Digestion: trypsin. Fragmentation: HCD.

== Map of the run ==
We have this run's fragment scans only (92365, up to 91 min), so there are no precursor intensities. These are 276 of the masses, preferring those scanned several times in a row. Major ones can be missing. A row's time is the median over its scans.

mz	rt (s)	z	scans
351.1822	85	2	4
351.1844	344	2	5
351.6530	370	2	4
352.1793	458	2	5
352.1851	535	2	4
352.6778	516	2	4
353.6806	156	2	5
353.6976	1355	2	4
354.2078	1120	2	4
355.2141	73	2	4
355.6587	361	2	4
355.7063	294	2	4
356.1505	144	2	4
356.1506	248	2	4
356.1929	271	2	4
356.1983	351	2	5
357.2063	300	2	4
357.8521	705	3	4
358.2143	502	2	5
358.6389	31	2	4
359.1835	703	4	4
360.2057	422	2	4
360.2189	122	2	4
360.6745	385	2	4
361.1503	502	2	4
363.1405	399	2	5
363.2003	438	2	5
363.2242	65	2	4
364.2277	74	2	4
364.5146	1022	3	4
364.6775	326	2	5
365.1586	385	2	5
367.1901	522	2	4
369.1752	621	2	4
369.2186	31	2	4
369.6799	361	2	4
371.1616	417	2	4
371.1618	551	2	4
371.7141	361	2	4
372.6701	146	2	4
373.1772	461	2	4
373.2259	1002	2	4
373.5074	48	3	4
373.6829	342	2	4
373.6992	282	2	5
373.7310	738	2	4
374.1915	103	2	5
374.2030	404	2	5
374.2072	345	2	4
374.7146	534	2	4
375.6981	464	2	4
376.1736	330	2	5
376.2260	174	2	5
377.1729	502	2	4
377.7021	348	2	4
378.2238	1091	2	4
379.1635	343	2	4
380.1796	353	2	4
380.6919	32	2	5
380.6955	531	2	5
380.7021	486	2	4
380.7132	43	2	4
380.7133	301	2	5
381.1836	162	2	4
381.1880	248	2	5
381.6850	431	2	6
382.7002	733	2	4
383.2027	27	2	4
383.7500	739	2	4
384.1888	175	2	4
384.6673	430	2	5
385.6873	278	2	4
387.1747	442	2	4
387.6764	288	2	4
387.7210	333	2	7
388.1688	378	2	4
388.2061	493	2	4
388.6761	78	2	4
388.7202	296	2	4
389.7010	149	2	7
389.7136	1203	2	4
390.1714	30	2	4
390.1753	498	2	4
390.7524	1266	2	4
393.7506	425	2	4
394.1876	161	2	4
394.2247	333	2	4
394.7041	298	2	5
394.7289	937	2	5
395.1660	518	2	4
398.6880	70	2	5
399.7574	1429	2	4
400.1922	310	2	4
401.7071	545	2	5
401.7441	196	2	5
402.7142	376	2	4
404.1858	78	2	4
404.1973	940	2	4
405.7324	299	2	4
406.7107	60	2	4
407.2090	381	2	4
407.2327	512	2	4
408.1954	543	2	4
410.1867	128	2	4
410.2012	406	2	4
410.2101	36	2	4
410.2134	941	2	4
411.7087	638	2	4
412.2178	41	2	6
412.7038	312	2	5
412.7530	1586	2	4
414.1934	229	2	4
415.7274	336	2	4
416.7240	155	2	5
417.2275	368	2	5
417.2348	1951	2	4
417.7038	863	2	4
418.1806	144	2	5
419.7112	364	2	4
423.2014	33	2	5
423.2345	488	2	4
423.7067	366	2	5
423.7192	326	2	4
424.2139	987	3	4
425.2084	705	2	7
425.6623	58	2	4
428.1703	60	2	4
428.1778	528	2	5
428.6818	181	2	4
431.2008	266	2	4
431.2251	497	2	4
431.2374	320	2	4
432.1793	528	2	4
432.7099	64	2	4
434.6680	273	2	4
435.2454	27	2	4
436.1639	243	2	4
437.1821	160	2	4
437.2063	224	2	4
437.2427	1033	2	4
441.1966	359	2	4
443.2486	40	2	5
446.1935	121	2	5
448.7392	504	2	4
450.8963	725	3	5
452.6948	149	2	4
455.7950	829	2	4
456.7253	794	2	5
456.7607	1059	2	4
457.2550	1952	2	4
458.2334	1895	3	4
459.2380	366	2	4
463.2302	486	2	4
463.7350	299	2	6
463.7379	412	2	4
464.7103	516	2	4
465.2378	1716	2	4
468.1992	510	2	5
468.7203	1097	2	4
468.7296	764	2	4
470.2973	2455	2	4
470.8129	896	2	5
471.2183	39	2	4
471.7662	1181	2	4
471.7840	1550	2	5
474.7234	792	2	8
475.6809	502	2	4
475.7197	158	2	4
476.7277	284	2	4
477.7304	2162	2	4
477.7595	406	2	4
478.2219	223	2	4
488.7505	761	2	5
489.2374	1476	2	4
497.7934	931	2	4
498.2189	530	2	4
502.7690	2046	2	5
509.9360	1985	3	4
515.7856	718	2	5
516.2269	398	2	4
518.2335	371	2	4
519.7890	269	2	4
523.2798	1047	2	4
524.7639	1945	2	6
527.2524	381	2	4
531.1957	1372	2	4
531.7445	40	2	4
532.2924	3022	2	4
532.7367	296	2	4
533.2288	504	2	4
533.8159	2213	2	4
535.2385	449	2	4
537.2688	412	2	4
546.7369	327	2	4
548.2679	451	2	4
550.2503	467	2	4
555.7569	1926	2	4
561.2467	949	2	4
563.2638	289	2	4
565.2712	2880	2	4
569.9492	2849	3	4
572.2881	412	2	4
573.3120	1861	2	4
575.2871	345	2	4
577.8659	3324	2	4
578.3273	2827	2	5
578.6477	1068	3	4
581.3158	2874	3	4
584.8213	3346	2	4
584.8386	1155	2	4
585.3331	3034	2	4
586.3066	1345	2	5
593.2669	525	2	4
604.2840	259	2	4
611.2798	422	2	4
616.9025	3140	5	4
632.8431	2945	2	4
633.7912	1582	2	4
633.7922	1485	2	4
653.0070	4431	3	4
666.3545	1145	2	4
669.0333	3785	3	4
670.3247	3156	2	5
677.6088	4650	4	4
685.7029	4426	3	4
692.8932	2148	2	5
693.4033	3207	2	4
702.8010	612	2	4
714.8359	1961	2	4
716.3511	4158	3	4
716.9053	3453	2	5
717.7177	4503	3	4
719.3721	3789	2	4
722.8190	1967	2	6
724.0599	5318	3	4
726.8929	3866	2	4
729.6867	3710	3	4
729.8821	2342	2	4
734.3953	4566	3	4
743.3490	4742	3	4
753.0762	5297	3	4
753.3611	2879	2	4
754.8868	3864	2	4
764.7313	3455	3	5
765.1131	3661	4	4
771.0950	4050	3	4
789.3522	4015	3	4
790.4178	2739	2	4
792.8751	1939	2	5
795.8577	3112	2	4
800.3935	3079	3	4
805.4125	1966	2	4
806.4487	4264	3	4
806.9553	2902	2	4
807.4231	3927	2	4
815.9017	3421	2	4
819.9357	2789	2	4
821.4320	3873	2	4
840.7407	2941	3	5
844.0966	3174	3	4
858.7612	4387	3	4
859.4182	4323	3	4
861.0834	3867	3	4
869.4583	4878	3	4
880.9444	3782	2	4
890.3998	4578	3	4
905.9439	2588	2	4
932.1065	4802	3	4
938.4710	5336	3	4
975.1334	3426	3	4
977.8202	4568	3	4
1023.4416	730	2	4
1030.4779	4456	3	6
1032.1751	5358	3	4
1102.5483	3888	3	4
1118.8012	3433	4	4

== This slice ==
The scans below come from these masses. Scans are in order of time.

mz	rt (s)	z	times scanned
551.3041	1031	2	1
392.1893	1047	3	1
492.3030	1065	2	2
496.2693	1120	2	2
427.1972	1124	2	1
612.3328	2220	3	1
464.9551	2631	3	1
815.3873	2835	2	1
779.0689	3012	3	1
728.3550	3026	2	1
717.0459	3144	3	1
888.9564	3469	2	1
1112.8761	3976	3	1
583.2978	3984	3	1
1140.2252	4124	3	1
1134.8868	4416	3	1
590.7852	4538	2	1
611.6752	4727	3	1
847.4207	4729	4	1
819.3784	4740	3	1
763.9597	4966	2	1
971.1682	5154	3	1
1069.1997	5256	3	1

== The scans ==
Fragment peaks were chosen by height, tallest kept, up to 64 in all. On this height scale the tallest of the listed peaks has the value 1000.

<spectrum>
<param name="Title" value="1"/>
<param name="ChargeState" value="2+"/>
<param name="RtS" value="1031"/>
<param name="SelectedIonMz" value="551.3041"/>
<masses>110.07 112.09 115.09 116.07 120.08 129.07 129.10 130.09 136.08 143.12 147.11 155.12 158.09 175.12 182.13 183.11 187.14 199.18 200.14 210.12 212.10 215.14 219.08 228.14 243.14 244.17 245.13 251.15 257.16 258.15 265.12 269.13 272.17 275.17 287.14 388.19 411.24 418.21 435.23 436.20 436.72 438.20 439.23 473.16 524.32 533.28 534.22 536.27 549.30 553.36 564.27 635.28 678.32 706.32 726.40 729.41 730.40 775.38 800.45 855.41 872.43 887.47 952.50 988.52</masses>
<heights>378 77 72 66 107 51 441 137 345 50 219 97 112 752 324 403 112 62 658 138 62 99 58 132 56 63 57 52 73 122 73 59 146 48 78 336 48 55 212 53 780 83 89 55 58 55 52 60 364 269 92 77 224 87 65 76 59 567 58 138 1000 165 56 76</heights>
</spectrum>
Peptide call: ITSANANLAAR, fairly confident, 90%
Marked peaks: imm. R-NH3 (112.09); y1-NH3+ (158.09); y1+ (175.12); a2+ (187.14); b2+ (215.14); y9-H2O++ (435.23); y7+ (729.41); y8+ (800.45); y9+ (887.47); y10+ (988.52)

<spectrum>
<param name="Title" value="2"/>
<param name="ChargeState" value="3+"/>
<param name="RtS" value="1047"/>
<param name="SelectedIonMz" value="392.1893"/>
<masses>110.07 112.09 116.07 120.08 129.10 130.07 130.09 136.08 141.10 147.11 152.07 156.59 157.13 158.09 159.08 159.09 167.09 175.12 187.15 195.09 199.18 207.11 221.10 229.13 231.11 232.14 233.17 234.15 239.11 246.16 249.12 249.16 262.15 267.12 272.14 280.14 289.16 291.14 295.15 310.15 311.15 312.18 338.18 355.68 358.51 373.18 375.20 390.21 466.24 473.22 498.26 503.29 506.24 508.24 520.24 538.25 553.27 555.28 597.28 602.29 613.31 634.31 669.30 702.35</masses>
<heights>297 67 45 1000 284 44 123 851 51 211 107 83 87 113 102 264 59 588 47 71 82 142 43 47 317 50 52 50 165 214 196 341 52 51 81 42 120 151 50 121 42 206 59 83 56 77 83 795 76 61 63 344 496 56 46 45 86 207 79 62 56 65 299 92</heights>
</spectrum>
Peptide call: THAYFGWHR, confident, 99%
Marked peaks: imm. H (110.07); imm. R-NH3 (112.09); imm. F (120.08); imm. Y (136.08); y2++ (156.59); y1-NH3+ (158.09); imm. W (159.09); y1+ (175.12); b2-H2O+ (221.10); b2+ (239.11); y2-NH3+ (295.15); b3+ (310.15); y2+ (312.18); y8+++ (358.51); b4+ (473.22); y3+ (498.26); y4-NH3+ (538.25); y4+ (555.28); y5+ (702.35)

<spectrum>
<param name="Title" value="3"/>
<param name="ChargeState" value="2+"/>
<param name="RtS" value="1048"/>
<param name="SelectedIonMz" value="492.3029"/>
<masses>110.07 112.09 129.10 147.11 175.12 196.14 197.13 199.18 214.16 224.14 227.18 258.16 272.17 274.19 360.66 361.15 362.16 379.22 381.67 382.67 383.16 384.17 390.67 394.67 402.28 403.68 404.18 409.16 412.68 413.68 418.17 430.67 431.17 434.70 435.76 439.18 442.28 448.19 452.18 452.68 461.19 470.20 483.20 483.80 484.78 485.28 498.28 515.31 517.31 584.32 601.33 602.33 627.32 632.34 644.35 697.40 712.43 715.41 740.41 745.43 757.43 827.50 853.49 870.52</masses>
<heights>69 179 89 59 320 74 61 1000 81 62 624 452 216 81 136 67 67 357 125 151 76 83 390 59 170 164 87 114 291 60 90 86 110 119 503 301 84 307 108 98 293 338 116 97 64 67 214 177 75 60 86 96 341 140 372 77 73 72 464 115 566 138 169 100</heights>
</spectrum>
Peptide call: LLIESRPR, confident, 99%
Marked peaks: imm. R-NH3 (112.09); y1+ (175.12); a2+ (199.18); b2+ (227.18); y4++ (258.16); y2+ (272.17); y6++ (379.22); y7++ (435.76); y4-NH3+ (498.28); y4+ (515.31); y5-NH3+ (627.32); y5+ (644.35); y6-NH3+ (740.41); y6+ (757.43); y7-NH3+ (853.49); y7+ (870.52)

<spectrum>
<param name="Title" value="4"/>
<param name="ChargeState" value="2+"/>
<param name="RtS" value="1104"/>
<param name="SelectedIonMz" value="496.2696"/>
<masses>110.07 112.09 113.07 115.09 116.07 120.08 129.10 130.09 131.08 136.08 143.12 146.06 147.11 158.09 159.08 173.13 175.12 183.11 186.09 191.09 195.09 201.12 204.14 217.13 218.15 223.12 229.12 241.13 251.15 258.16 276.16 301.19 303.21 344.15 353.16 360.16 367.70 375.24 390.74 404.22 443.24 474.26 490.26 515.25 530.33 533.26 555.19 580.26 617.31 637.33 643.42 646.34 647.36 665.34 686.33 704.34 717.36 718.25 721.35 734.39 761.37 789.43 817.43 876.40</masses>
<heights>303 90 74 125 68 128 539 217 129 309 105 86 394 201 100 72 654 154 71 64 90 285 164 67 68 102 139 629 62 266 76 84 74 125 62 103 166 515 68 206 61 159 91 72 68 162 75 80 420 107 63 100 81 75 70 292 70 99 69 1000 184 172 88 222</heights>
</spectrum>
Peptide call: TRPFDSIR, confident, 99%
Marked peaks: imm. R-NH3 (112.09); imm. F (120.08); y1-NH3+ (158.09); internal SI-CO (173.13); y1+ (175.12); internal SI-H2O (183.11); internal SI (201.12); b2-NH3+ (241.13); b2+ (258.16); internal PFD (360.16); y6++ (367.70); y3+ (375.24); y4+ (490.26); b5+ (617.31); y5+ (637.33); b6-H2O+ (686.33); b6+ (704.34); y6-NH3+ (717.36); y6+ (734.39); a7+ (789.43); b7+ (817.43)
Apparently also in the isolation window: LDDIEGAEK (2+), giving y1+ (147.11); b2+ (229.12); y2+ (276.16); b3+ (344.15); y4+ (404.22); y5+ (533.26); y6+ (646.34); y7+ (761.37); y8+ (876.40)

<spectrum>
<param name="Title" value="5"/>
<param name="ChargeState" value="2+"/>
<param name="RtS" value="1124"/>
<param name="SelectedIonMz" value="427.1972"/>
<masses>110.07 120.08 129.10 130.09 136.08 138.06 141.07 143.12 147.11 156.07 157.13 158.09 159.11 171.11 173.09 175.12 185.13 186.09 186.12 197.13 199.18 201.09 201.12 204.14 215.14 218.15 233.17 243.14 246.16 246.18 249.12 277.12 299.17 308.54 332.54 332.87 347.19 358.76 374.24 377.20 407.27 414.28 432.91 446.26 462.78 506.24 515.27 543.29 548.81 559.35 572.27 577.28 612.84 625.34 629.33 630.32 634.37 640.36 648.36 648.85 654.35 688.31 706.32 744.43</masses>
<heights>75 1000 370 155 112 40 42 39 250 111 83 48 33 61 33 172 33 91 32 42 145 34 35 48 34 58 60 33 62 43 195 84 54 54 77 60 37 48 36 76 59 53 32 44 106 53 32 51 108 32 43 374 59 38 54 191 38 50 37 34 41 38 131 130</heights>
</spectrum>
Peptide call: FEAEMAR, confident, 99%
Marked peaks: imm. F (120.08); y1-NH3+ (158.09); y1+ (175.12); y2+ (246.16); a2+ (249.12); b2+ (277.12); y3+ (377.20); y4+ (506.24); y5+ (577.28); y6-H2O+ (688.31); y6+ (706.32)

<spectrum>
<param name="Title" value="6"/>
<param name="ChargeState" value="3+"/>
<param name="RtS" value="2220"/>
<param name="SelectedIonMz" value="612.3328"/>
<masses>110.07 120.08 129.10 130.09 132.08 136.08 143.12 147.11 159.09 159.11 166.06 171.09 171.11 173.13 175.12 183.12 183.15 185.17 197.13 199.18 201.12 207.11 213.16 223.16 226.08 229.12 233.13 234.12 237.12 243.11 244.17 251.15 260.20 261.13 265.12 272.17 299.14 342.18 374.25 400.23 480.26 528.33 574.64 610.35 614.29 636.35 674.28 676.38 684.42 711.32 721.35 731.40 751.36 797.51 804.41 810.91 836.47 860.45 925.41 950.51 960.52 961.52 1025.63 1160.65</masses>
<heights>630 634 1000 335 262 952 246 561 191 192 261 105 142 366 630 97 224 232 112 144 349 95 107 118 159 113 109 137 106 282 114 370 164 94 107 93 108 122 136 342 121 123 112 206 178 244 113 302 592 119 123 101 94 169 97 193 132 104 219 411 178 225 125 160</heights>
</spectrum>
Peptide call: IHEEMAVDLIGVKPGAR, tentative, 50% / IHEEMAVDLLGVKPGAR, tentative, 50%
The I/L forms fit the peaks equally well.
Marked peaks for the leading candidate: imm. H (110.07); y1+ (175.12); a2+ (223.16); b2+ (251.15); y4+ (400.23); y5+ (528.33); y16+++ (574.64); y7+ (684.42); b6+ (711.32); y8+ (797.51); b8+ (925.41); y10+ (1025.63)
Apparently also in the isolation window: NQVAM[+15.9949]NPINTVFDAKR (3+), giving b2+ (243.11); b3+ (342.18); y3+ (374.25); y5+ (636.35); y7+ (836.47); y8+ (950.51); y10+ (1160.65)

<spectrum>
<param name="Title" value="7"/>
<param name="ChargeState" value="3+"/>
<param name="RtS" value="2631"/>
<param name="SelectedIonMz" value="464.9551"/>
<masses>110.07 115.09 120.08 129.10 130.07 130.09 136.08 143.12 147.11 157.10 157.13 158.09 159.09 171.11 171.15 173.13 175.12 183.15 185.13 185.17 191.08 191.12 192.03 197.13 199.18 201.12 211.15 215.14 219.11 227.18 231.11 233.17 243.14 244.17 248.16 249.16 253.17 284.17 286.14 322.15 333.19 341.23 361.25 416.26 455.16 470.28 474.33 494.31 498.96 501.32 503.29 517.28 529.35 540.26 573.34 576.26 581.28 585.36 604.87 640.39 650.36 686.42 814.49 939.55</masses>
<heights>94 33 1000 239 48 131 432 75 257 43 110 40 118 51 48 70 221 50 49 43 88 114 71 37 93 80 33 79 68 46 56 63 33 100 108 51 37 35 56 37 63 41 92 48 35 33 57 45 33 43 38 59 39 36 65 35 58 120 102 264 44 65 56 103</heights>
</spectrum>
Peptide call: IALRPPMLQVVR, fairly confident, 90%
Marked peaks: a2+ (157.13); y1-NH3+ (158.09); y1+ (175.12); b2+ (185.13); y8++ (470.28); y4+ (501.32); y10++ (604.87); y11++ (640.39); y8+ (939.55)

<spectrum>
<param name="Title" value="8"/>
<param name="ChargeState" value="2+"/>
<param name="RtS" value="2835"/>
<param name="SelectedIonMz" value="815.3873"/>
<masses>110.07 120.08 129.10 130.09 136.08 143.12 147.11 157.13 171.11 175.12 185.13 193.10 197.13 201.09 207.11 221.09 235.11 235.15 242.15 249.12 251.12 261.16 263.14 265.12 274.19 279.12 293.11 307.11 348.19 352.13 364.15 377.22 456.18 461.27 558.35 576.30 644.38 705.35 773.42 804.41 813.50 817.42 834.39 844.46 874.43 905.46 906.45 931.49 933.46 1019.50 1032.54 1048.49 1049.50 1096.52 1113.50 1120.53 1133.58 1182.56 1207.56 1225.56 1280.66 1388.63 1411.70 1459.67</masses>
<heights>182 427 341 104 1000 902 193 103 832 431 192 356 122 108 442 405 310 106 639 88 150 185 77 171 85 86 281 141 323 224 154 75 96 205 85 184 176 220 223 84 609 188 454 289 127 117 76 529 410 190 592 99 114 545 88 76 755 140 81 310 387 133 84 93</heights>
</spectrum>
Peptide call: GIAYEYVEEDLSNK, confident, 99%
Marked peaks: y1-H2O+ (129.10); y1-NH3+ (130.09); imm. Y (136.08); a2+ (143.12); y1+ (147.11); internal IA-CO (157.13); b2+ (171.11); internal IA (185.13); internal AY-CO (207.11); internal AY (235.11); internal YV-CO (235.15); b3+ (242.15); y2+ (261.16); internal YV (263.14); internal YE-CO (265.12); internal YE (293.11); y3+ (348.19); internal AYE (364.15); internal YEY (456.18); y4+ (461.27); y5+ (576.30); y6+ (705.35); y7+ (834.39); y8+ (933.46); y9+ (1096.52); y10-H2O+ (1207.56); y10+ (1225.56); y11+ (1388.63); y12+ (1459.67)

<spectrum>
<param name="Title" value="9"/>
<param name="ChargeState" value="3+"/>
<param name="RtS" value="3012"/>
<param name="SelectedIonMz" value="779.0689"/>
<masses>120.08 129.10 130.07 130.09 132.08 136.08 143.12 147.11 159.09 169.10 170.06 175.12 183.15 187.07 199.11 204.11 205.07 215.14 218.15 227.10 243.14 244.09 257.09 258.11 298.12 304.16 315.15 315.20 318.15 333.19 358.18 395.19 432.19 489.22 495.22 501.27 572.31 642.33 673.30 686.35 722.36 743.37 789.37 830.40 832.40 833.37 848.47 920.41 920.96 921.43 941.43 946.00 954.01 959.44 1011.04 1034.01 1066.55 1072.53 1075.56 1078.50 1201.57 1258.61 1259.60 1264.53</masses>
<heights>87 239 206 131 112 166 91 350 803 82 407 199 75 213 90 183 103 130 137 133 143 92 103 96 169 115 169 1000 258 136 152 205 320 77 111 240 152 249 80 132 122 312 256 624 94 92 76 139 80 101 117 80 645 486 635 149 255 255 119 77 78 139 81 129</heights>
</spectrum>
Peptide call: WQNPNNNTRPNVLQILEER, fairly confident, 85%
Marked peaks: imm. W (159.09); y1+ (175.12); b2-NH3+ (298.12); y2+ (304.16); b2+ (315.15); b14-NH3++ (830.40); y14++ (848.47); y16++ (954.01); y17++ (1011.04); y18-NH3++ (1066.55); b18-NH3++ (1072.53)
Apparently also in the isolation window: M[+15.9949]GINPIM[+15.9949]MSAGELESGNAGEPAK (3+), giving y1+ (147.11); b2+ (205.07); y2+ (218.15); y3+ (315.20); b3+ (318.15); b4+ (432.19); y5+ (501.27); y6+ (572.31); b6+ (642.33); y7+ (686.35); y8+ (743.37); b7+ (789.37); b8+ (920.41); y10+ (959.44)

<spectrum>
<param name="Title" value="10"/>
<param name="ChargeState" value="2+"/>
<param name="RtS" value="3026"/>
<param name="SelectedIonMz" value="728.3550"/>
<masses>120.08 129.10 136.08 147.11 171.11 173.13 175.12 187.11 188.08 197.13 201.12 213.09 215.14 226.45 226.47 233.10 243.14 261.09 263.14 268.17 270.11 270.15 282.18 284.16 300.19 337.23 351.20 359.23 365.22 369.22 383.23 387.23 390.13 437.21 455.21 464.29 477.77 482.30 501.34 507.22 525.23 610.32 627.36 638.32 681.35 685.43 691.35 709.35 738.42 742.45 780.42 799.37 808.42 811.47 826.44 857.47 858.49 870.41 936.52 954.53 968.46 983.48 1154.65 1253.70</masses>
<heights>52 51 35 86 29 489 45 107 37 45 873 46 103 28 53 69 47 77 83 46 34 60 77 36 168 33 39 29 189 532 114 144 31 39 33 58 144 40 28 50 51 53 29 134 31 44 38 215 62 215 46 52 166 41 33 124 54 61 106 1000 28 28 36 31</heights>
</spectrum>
Peptide call: ELETLATSGMFEK, fairly confident, 90%
Marked peaks: imm. F (120.08); y1-H2O+ (129.10); y1+ (147.11); a2+ (215.14); b2+ (243.14); b4-H2O+ (455.21); y7+ (799.37); y8+ (870.41); y9+ (983.48)

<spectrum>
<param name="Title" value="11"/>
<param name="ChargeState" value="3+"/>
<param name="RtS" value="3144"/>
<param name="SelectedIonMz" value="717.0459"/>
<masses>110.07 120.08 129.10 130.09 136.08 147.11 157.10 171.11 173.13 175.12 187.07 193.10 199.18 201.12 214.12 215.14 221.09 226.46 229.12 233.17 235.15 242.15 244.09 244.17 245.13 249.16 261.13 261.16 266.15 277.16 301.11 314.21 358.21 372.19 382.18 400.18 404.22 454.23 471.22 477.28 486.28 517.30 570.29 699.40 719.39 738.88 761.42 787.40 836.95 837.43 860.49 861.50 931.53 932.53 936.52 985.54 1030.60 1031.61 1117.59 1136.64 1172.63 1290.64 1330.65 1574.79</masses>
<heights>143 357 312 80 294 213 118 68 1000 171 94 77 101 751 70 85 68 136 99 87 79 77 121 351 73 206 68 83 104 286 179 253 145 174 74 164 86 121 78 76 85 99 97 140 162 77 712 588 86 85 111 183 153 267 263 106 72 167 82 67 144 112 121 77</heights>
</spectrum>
Peptide call: SILYVPSVSSMGKDDIVNPK, confident, 99%
Marked peaks: y1-H2O+ (129.10); y1-NH3+ (130.09); imm. Y (136.08); y1+ (147.11); a2+ (173.13); b2+ (201.12); y2+ (244.17); b3+ (314.21); y3+ (358.21); b4+ (477.28); y14++ (738.88); y15++ (787.40); y16++ (836.95); y9+ (985.54); y12+ (1290.64)

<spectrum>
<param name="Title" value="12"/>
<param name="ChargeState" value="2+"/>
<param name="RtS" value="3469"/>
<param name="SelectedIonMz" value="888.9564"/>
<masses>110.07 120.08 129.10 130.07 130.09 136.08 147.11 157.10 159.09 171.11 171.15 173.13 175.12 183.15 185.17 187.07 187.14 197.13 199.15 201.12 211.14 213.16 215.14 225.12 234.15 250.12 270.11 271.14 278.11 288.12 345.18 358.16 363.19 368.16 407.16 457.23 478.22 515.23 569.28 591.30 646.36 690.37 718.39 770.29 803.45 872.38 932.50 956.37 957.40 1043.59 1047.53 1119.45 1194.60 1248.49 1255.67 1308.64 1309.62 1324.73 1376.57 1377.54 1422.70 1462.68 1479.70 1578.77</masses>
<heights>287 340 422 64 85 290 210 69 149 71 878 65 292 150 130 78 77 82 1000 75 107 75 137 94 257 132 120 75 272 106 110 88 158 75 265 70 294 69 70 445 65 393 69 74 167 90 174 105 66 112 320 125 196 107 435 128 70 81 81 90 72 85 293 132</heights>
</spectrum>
Peptide call: VVVGNNFDEIVLDESK, confident, 99%
Marked peaks: imm. F (120.08); y1-H2O+ (129.10); y1-NH3+ (130.09); y1+ (147.11); internal VG (157.10); a2+ (171.15); internal IV-CO (185.17); b2+ (199.15); internal IV (213.16); y2+ (234.15); internal VGN (271.14); y3-H2O+ (345.18); internal DEI (358.16); y3+ (363.19); internal DEIV (457.23); y4+ (478.22); y5+ (591.30); y6+ (690.37); y7+ (803.45); y8+ (932.50); y9+ (1047.53); y10+ (1194.60); y11+ (1308.64); y12+ (1422.70); y13-NH3+ (1462.68); y13+ (1479.70); y14+ (1578.77)
Apparently also in the isolation window: NYELPDGQVITIGAER (2+), giving y1+ (175.12); b2+ (278.11); b3+ (407.16); y6+ (646.36); y10+ (1043.59); y12+ (1255.67)

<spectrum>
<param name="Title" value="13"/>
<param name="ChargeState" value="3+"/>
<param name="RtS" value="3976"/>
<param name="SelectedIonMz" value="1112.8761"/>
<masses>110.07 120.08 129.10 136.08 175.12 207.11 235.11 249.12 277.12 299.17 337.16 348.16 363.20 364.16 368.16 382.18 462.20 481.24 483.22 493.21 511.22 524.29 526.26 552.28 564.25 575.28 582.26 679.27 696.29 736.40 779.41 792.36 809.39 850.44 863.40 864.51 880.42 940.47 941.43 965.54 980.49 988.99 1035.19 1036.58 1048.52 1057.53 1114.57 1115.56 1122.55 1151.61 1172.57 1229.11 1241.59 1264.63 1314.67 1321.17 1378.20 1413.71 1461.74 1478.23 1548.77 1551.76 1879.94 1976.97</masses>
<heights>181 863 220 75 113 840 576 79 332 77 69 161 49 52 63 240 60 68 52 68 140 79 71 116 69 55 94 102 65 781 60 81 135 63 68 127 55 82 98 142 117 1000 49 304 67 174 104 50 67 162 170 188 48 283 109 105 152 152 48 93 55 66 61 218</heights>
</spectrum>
Peptide call: SFFEANLALTEHPPSFSFYDATKPIYTSR, confident, 99%
Marked peaks: imm. H (110.07); imm. F (120.08); imm. Y (136.08); y1+ (175.12); a2+ (207.11); b2+ (235.11); internal FE-CO (249.12); internal FE (277.12); internal ANL (299.17); internal FEA (348.16); y3+ (363.20); internal EHP (364.16); internal TEH (368.16); b3+ (382.18); internal FEAN (462.20); internal LTEH (481.24); b4-H2O+ (493.21); b4+ (511.22); y4+ (526.26); b5-H2O+ (564.25); b5+ (582.26); b6-NH3+ (679.27); y6+ (736.40); b7-NH3+ (792.36); b7+ (809.39); b8-NH3+ (863.40); b8+ (880.42); y16++ (940.47); y8+ (965.54); y17-NH3++ (980.49); y17++ (988.99); y9+ (1036.58); y18-H2O++ (1048.52); y18++ (1057.53); y10+ (1151.61); y20++ (1172.57); y21++ (1229.11); y22++ (1264.63); y11+ (1314.67); y23++ (1321.17); y24++ (1378.20); y25++ (1413.71); y12+ (1461.74); y26++ (1478.23); y13+ (1548.77); y27++ (1551.76); y16+ (1879.94); y17+ (1976.97)

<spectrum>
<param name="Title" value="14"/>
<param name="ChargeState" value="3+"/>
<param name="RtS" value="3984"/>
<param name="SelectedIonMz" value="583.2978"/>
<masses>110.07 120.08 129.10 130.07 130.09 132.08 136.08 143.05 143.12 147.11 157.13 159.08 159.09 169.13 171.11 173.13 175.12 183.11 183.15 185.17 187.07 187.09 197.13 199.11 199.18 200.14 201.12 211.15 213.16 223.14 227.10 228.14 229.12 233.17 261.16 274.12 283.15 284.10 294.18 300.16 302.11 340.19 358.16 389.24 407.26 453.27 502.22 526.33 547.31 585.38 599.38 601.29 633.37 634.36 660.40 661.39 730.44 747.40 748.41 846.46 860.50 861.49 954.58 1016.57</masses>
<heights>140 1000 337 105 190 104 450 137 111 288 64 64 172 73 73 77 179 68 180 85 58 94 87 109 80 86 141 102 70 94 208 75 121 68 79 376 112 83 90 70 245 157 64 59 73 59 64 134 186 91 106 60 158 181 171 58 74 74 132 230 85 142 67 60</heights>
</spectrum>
Peptide call: SGVEEVMGLGELSALEK, confident, 99%
Marked peaks: y1-H2O+ (129.10); y2-NH3++ (130.07); y1-NH3+ (130.09); y1+ (147.11); y3+ (389.24); b5+ (502.22); y5+ (547.31); b6+ (601.29); y6+ (660.40); y8+ (846.46); y10+ (1016.57)

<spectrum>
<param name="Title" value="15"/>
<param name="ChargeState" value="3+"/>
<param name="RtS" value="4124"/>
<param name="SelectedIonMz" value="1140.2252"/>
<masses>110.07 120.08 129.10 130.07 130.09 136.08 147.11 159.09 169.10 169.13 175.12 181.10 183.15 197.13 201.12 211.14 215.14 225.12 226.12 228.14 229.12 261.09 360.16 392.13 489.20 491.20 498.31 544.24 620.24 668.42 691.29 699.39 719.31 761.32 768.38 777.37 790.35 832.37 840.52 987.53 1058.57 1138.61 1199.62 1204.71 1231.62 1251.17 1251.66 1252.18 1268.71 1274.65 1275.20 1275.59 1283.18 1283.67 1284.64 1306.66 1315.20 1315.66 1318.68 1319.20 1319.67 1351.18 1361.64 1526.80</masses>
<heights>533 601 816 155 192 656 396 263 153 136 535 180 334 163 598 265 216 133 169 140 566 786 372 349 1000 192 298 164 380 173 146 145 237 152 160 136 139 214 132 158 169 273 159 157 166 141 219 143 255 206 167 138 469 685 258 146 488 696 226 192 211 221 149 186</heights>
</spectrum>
Peptide call: DIMEMVAPAGPM[+15.9949]YQAGTLSGNPLAM[+15.9949]TAGIHTLK, fairly confident, 90%
Marked peaks: imm. H (110.07); y1-H2O+ (129.10); y1-NH3+ (130.09); imm. Y (136.08); y1+ (147.11); a2+ (201.12); internal PAG (226.12); b2+ (229.12); b3+ (360.16); internal MEM (392.13); b4+ (489.20); y4+ (498.31); b5+ (620.24); y6+ (668.42); b6+ (719.31); b7+ (790.35); y9+ (987.53); y10+ (1058.57); y12-CH4SO+ (1204.71); y12+ (1268.71); y26-NH3++ (1306.66); y15+ (1526.80)

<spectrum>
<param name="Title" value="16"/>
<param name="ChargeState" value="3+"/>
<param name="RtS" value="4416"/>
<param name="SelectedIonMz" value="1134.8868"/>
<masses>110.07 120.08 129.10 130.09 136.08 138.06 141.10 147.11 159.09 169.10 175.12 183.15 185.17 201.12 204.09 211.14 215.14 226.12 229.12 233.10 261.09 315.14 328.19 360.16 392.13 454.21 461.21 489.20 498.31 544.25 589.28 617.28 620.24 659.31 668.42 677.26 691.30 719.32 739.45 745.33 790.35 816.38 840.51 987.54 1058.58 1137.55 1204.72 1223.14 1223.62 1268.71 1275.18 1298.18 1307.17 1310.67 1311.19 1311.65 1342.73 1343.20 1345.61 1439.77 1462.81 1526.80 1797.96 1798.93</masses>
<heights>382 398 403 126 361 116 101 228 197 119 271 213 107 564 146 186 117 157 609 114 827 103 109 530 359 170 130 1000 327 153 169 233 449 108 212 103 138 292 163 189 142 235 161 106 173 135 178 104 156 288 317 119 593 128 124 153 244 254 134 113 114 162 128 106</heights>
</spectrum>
Compared with scan 15, the neutral mass is about 16.02 Da lighter. Recurring here: scan 15's b7+, y1+, y4+, y6+, y9+, y10+, y12+ and y15+.
Peptide call: DIMEMVAPAGPMYQAGTLSGNPLAM[+15.9949]TAGIHTLK, confident, 99%
Marked peaks: imm. H (110.07); y1-H2O+ (129.10); y1-NH3+ (130.09); imm. Y (136.08); internal AP-CO (141.10); y1+ (147.11); internal AP (169.10); internal PL-CO (183.15); a2+ (201.12); internal PL (211.14); internal TL (215.14); internal PAG (226.12); b2+ (229.12); internal ME-CO (233.10); internal ME (261.09); b3+ (360.16); internal MEM (392.13); internal PAGPM (454.21); a4+ (461.21); b4+ (489.20); y4+ (498.31); internal PAGPMY (617.28); b5+ (620.24); y6+ (668.42); b6+ (719.32); y7+ (739.45); b7+ (790.35); y8+ (840.51); y9+ (987.54); y10+ (1058.58); y12-CH4SO+ (1204.72); y24++ (1223.14); y12+ (1268.71); y26-CH4SO++ (1275.18); y26-H2O++ (1298.18); y26++ (1307.17); y14+ (1439.77); y15-CH4SO+ (1462.81); y15+ (1526.80); y18+ (1797.96)

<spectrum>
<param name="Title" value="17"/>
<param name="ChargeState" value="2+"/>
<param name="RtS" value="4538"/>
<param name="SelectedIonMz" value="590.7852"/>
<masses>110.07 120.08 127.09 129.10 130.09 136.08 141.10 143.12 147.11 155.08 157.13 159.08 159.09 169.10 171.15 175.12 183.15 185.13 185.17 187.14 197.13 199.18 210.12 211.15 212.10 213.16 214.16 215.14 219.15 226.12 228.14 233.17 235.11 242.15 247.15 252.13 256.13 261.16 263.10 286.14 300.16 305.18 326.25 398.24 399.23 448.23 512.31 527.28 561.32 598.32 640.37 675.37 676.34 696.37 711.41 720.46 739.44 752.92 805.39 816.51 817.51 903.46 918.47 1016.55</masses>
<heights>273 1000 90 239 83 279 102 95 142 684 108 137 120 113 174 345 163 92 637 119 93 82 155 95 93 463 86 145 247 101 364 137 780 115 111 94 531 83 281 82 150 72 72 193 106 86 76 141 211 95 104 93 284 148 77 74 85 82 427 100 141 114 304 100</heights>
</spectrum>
Peptide call: DFLEDLWSR, confident, 99%
Marked peaks: imm. F (120.08); imm. W (159.09); y1+ (175.12); a2+ (235.11); b2+ (263.10); y3+ (448.23); y4+ (561.32); y5+ (676.34); y6+ (805.39); y7+ (918.47)

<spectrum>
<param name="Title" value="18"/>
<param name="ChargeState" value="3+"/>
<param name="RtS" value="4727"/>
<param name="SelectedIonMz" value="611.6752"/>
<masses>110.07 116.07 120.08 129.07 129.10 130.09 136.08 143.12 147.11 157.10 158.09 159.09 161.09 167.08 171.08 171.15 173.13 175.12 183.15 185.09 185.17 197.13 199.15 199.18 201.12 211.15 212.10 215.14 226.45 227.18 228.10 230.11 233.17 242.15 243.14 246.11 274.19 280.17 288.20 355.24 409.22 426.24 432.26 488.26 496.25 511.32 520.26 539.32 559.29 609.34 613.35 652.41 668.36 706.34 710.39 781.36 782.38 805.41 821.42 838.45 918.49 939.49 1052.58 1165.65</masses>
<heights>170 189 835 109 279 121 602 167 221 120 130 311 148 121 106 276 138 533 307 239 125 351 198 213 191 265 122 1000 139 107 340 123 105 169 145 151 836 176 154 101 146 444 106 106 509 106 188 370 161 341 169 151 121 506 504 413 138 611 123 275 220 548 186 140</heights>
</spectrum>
Peptide call: EIPSLQLITQTLSYAR, confident, 99%
Marked peaks: imm. Y (136.08); y1-NH3+ (158.09); y1+ (175.12); a2+ (215.14); b2+ (243.14); y3+ (409.22); internal PSLQ (426.24); y4+ (496.25); internal PSLQL (539.32); y5+ (609.34); internal PSLQLI (652.41); b6+ (668.36); y6+ (710.39); y7-NH3+ (821.42); y7+ (838.45); y8+ (939.49); y9+ (1052.58)
Apparently also in the isolation window: STGLPLYNAIVWMDVR (3+), giving b3+ (246.11); y2+ (274.19); y4+ (520.26); y5+ (706.34); y6+ (805.41); y7+ (918.49)

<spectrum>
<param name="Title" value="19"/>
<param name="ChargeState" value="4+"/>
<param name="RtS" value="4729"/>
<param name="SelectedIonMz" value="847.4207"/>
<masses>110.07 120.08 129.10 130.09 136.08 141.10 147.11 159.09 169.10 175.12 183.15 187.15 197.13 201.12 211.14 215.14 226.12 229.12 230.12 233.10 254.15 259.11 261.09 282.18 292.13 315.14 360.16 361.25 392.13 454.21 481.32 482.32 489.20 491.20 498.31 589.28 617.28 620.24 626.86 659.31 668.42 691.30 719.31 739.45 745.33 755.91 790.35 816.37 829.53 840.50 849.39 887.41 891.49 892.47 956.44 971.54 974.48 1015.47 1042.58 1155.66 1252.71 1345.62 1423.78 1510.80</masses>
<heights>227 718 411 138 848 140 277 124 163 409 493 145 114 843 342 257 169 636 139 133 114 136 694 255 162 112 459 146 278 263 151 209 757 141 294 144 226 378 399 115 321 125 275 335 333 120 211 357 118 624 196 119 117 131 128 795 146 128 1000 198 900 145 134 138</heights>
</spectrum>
Compared with scan 16, the neutral mass is about 15.98 Da lighter. Recurring here: scan 16's b5+, b6+, b7+, y1+, y4+, y6+, y7+ and y8+. Moved by the same mass: that scan's y9+ to 971.54, y10+ to 1042.58, y12+ to 1252.71, y14+ to 1423.78, y15+ to 1510.80.
Peptide call: DIMEMVAPAGPMYQAGTLSGNPLAMTAGIHTLK, confident, 99%
Marked peaks: imm. H (110.07); y1-H2O+ (129.10); y1-NH3+ (130.09); imm. Y (136.08); internal AP-CO (141.10); y1+ (147.11); internal AP (169.10); internal PL-CO (183.15); internal TL-CO (187.15); internal TL-H2O (197.13); a2+ (201.12); internal PL (211.14); internal TL (215.14); internal PAG (226.12); b2+ (229.12); internal MT (233.10); internal SGN (259.11); internal ME (261.09); internal PLA (282.18); internal YQ (292.13); b3+ (360.16); y3+ (361.25); internal MEM (392.13); internal PAGPM (454.21); b4+ (489.20); internal MEMV (491.20); y4+ (498.31); internal PAGPMY (617.28); b5+ (620.24); y12++ (626.86); y6+ (668.42); b6+ (719.31); y7+ (739.45); y15++ (755.91); b7+ (790.35); y8+ (840.50); b8+ (887.41); y18++ (891.49); y9+ (971.54); b10+ (1015.47); y10+ (1042.58); y11+ (1155.66); y12+ (1252.71); y14+ (1423.78); y15+ (1510.80)

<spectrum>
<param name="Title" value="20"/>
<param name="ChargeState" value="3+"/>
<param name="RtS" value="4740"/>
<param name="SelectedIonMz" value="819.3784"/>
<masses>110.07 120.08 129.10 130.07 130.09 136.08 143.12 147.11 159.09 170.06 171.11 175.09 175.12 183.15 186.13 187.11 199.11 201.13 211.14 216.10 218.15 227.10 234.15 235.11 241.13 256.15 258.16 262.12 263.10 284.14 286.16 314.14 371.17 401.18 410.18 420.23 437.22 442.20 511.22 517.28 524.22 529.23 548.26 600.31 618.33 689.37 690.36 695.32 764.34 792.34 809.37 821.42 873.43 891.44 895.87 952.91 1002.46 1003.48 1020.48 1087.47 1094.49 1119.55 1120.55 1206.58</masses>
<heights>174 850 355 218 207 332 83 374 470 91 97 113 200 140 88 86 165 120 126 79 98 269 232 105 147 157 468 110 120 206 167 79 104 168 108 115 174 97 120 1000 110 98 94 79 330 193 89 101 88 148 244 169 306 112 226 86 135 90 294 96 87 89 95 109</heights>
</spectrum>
Peptide call: WVDFFNPESQSVEW[+15.9949]ATPWSK, fairly confident, 90%
Marked peaks: imm. F (120.08); y1-H2O+ (129.10); y1-NH3+ (130.09); y1+ (147.11); imm. W (159.09); internal TP-CO (171.11); internal SV (187.11); internal TP (199.11); internal SQ (216.10); internal PE (227.10); y2+ (234.15); internal DF-CO (235.11); internal PW-CO (256.15); a2+ (258.16); internal FN (262.12); internal DF (263.10); internal PW (284.14); b2+ (286.16); internal PES (314.14); internal PWS (371.17); b3+ (401.18); internal DFF (410.18); y3+ (420.23); y7-H2O++ (437.22); internal PESQ (442.20); y4+ (517.28); internal DFFN (524.22); internal PESQS (529.23); b4+ (548.26); y5-H2O+ (600.31); y5+ (618.33); y6+ (689.37); b5+ (695.32); b6-NH3+ (792.34); b6+ (809.37); y7-H2O+ (873.43); y7+ (891.44); y8+ (1020.48); y9+ (1119.55); y9+ iso1 (1120.55); y10+ (1206.58)

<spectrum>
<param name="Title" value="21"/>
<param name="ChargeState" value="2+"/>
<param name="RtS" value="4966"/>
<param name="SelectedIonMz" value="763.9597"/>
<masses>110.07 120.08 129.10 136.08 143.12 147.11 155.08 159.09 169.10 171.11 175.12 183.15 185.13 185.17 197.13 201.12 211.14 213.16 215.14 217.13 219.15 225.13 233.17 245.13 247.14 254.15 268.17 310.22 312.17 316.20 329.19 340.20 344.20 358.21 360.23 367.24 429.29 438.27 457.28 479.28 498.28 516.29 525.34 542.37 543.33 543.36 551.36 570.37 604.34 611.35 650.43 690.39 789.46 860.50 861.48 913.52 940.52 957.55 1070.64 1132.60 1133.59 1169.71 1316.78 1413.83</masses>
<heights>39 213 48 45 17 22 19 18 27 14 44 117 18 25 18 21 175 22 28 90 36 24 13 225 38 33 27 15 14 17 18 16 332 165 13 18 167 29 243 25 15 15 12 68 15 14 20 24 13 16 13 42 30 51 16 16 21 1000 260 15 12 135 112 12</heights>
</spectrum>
Peptide call: LPFVLPAVFTIGPR, confident, 99%
Marked peaks: imm. F (120.08); internal AV-CO (143.12); internal GP (155.08); internal PA (169.10); internal AV (171.11); y1+ (175.12); a2+ (183.15); internal VL-CO (185.17); internal TI-H2O (197.13); b2+ (211.14); internal VL (213.16); internal TI (215.14); internal PF-CO (217.13); internal FV-CO (219.15); internal PF (245.13); internal FV (247.14); internal PAV (268.17); internal VLP (310.22); y3-NH3+ (312.17); y3+ (329.19); b3-H2O+ (340.20); internal PFV (344.20); b3+ (358.21); internal FVL (360.23); a4+ (429.29); b4+ (457.28); y9++ (479.28); a5+ (542.37); y5+ (543.33); b5+ (570.37); y6+ (690.39); y7+ (789.46); y8+ (860.50); y9-NH3+ (940.52); y9+ (957.55); y10+ (1070.64); y11+ (1169.71); y12+ (1316.78); y13+ (1413.83)

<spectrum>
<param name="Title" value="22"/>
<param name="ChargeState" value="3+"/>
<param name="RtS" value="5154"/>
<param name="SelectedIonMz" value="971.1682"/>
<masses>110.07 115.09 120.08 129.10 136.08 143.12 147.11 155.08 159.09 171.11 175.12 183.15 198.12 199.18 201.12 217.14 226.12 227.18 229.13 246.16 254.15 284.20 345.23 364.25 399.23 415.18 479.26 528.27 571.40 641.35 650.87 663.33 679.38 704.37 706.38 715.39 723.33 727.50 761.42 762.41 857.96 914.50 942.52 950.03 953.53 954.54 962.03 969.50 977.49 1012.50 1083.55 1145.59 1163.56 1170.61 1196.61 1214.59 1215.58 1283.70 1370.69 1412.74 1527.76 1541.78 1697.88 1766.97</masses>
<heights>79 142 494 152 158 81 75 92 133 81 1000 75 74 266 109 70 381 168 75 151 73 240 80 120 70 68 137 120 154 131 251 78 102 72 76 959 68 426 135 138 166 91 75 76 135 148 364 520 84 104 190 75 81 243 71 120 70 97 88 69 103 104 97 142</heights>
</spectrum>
Peptide call: EVNNQAAVLGFVGAPFTLASYVVEGGSSK, fairly confident, 90%
Marked peaks: imm. F (120.08); y1-H2O+ (129.10); imm. Y (136.08); y1+ (147.11); a2+ (201.12); y7+ (663.33); y8+ (762.41); y10+ (1012.50); y11+ (1083.55); y12+ (1196.61); b14+ (1370.69); y15+ (1541.78); b17-H2O+ (1697.88)

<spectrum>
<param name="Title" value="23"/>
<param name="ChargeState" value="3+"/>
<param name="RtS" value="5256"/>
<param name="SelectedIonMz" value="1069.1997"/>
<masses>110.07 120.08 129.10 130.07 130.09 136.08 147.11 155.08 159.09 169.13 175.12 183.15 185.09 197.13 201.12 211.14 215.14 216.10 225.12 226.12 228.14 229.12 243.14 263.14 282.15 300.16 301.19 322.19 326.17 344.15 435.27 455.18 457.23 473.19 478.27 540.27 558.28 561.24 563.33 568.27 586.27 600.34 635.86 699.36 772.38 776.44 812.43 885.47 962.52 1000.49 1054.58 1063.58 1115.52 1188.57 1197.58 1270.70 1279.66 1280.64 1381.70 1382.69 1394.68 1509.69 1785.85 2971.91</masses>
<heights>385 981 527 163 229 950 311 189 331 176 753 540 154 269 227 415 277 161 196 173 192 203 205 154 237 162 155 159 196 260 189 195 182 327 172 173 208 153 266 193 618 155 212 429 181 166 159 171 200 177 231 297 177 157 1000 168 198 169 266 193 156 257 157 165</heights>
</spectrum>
Peptide call: ELDDIIIPPSPVMYLDDSETWNVQLFR, confident, 99%
Marked peaks: imm. F (120.08); imm. Y (136.08); imm. W (159.09); internal PV-CO (169.13); y1+ (175.12); internal IP-CO (183.15); internal PS (185.09); internal PV (197.13); internal LD-CO (201.12); internal IP (211.14); a2+ (215.14); b2-H2O+ (225.12); internal VQ (228.14); internal LD (229.12); b2+ (243.14); internal PPS (282.15); y2+ (322.19); internal LDD (344.15); y3+ (435.27); b4-H2O+ (455.18); internal LDDI (457.23); b4+ (473.19); internal PPSPV (478.27); a5+ (558.28); y4+ (563.33); b5-H2O+ (568.27); b5+ (586.27); b6+ (699.36); y6+ (776.44); b7+ (812.43); y7+ (962.52); y8+ (1063.58); y20-H2O++ (1188.57); y20++ (1197.58); y10+ (1279.66); y11+ (1394.68); y12+ (1509.69); y14+ (1785.85)

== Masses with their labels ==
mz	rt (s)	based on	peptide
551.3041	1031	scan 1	ITSANANLAAR
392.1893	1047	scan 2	THAYFGWHR
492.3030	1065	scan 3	LLIESRPR
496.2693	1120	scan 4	TRPFDSIR
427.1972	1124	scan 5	FEAEMAR
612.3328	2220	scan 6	IHEEMAVDLIGVKPGAR (I or L uncertain)
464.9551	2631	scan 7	IALRPPMLQVVR
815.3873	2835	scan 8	GIAYEYVEEDLSNK
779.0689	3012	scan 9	WQNPNNNTRPNVLQILEER
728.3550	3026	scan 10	ELETLATSGMFEK
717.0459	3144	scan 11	SILYVPSVSSMGKDDIVNPK
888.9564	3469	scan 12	VVVGNNFDEIVLDESK
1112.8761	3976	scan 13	SFFEANLALTEHPPSFSFYDATKPIYTSR
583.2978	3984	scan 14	SGVEEVMGLGELSALEK
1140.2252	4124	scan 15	DIMEMVAPAGPM[+15.9949]YQAGTLSGNPLAM[+15.9949]TAGIHTLK
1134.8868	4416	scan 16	DIMEMVAPAGPMYQAGTLSGNPLAM[+15.9949]TAGIHTLK
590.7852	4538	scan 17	DFLEDLWSR
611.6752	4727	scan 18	EIPSLQLITQTLSYAR
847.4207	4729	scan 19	DIMEMVAPAGPMYQAGTLSGNPLAMTAGIHTLK
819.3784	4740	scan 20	WVDFFNPESQSVEW[+15.9949]ATPWSK
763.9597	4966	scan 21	LPFVLPAVFTIGPR
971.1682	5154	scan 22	EVNNQAAVLGFVGAPFTLASYVVEGGSSK
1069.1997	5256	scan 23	ELDDIIIPPSPVMYLDDSETWNVQLFR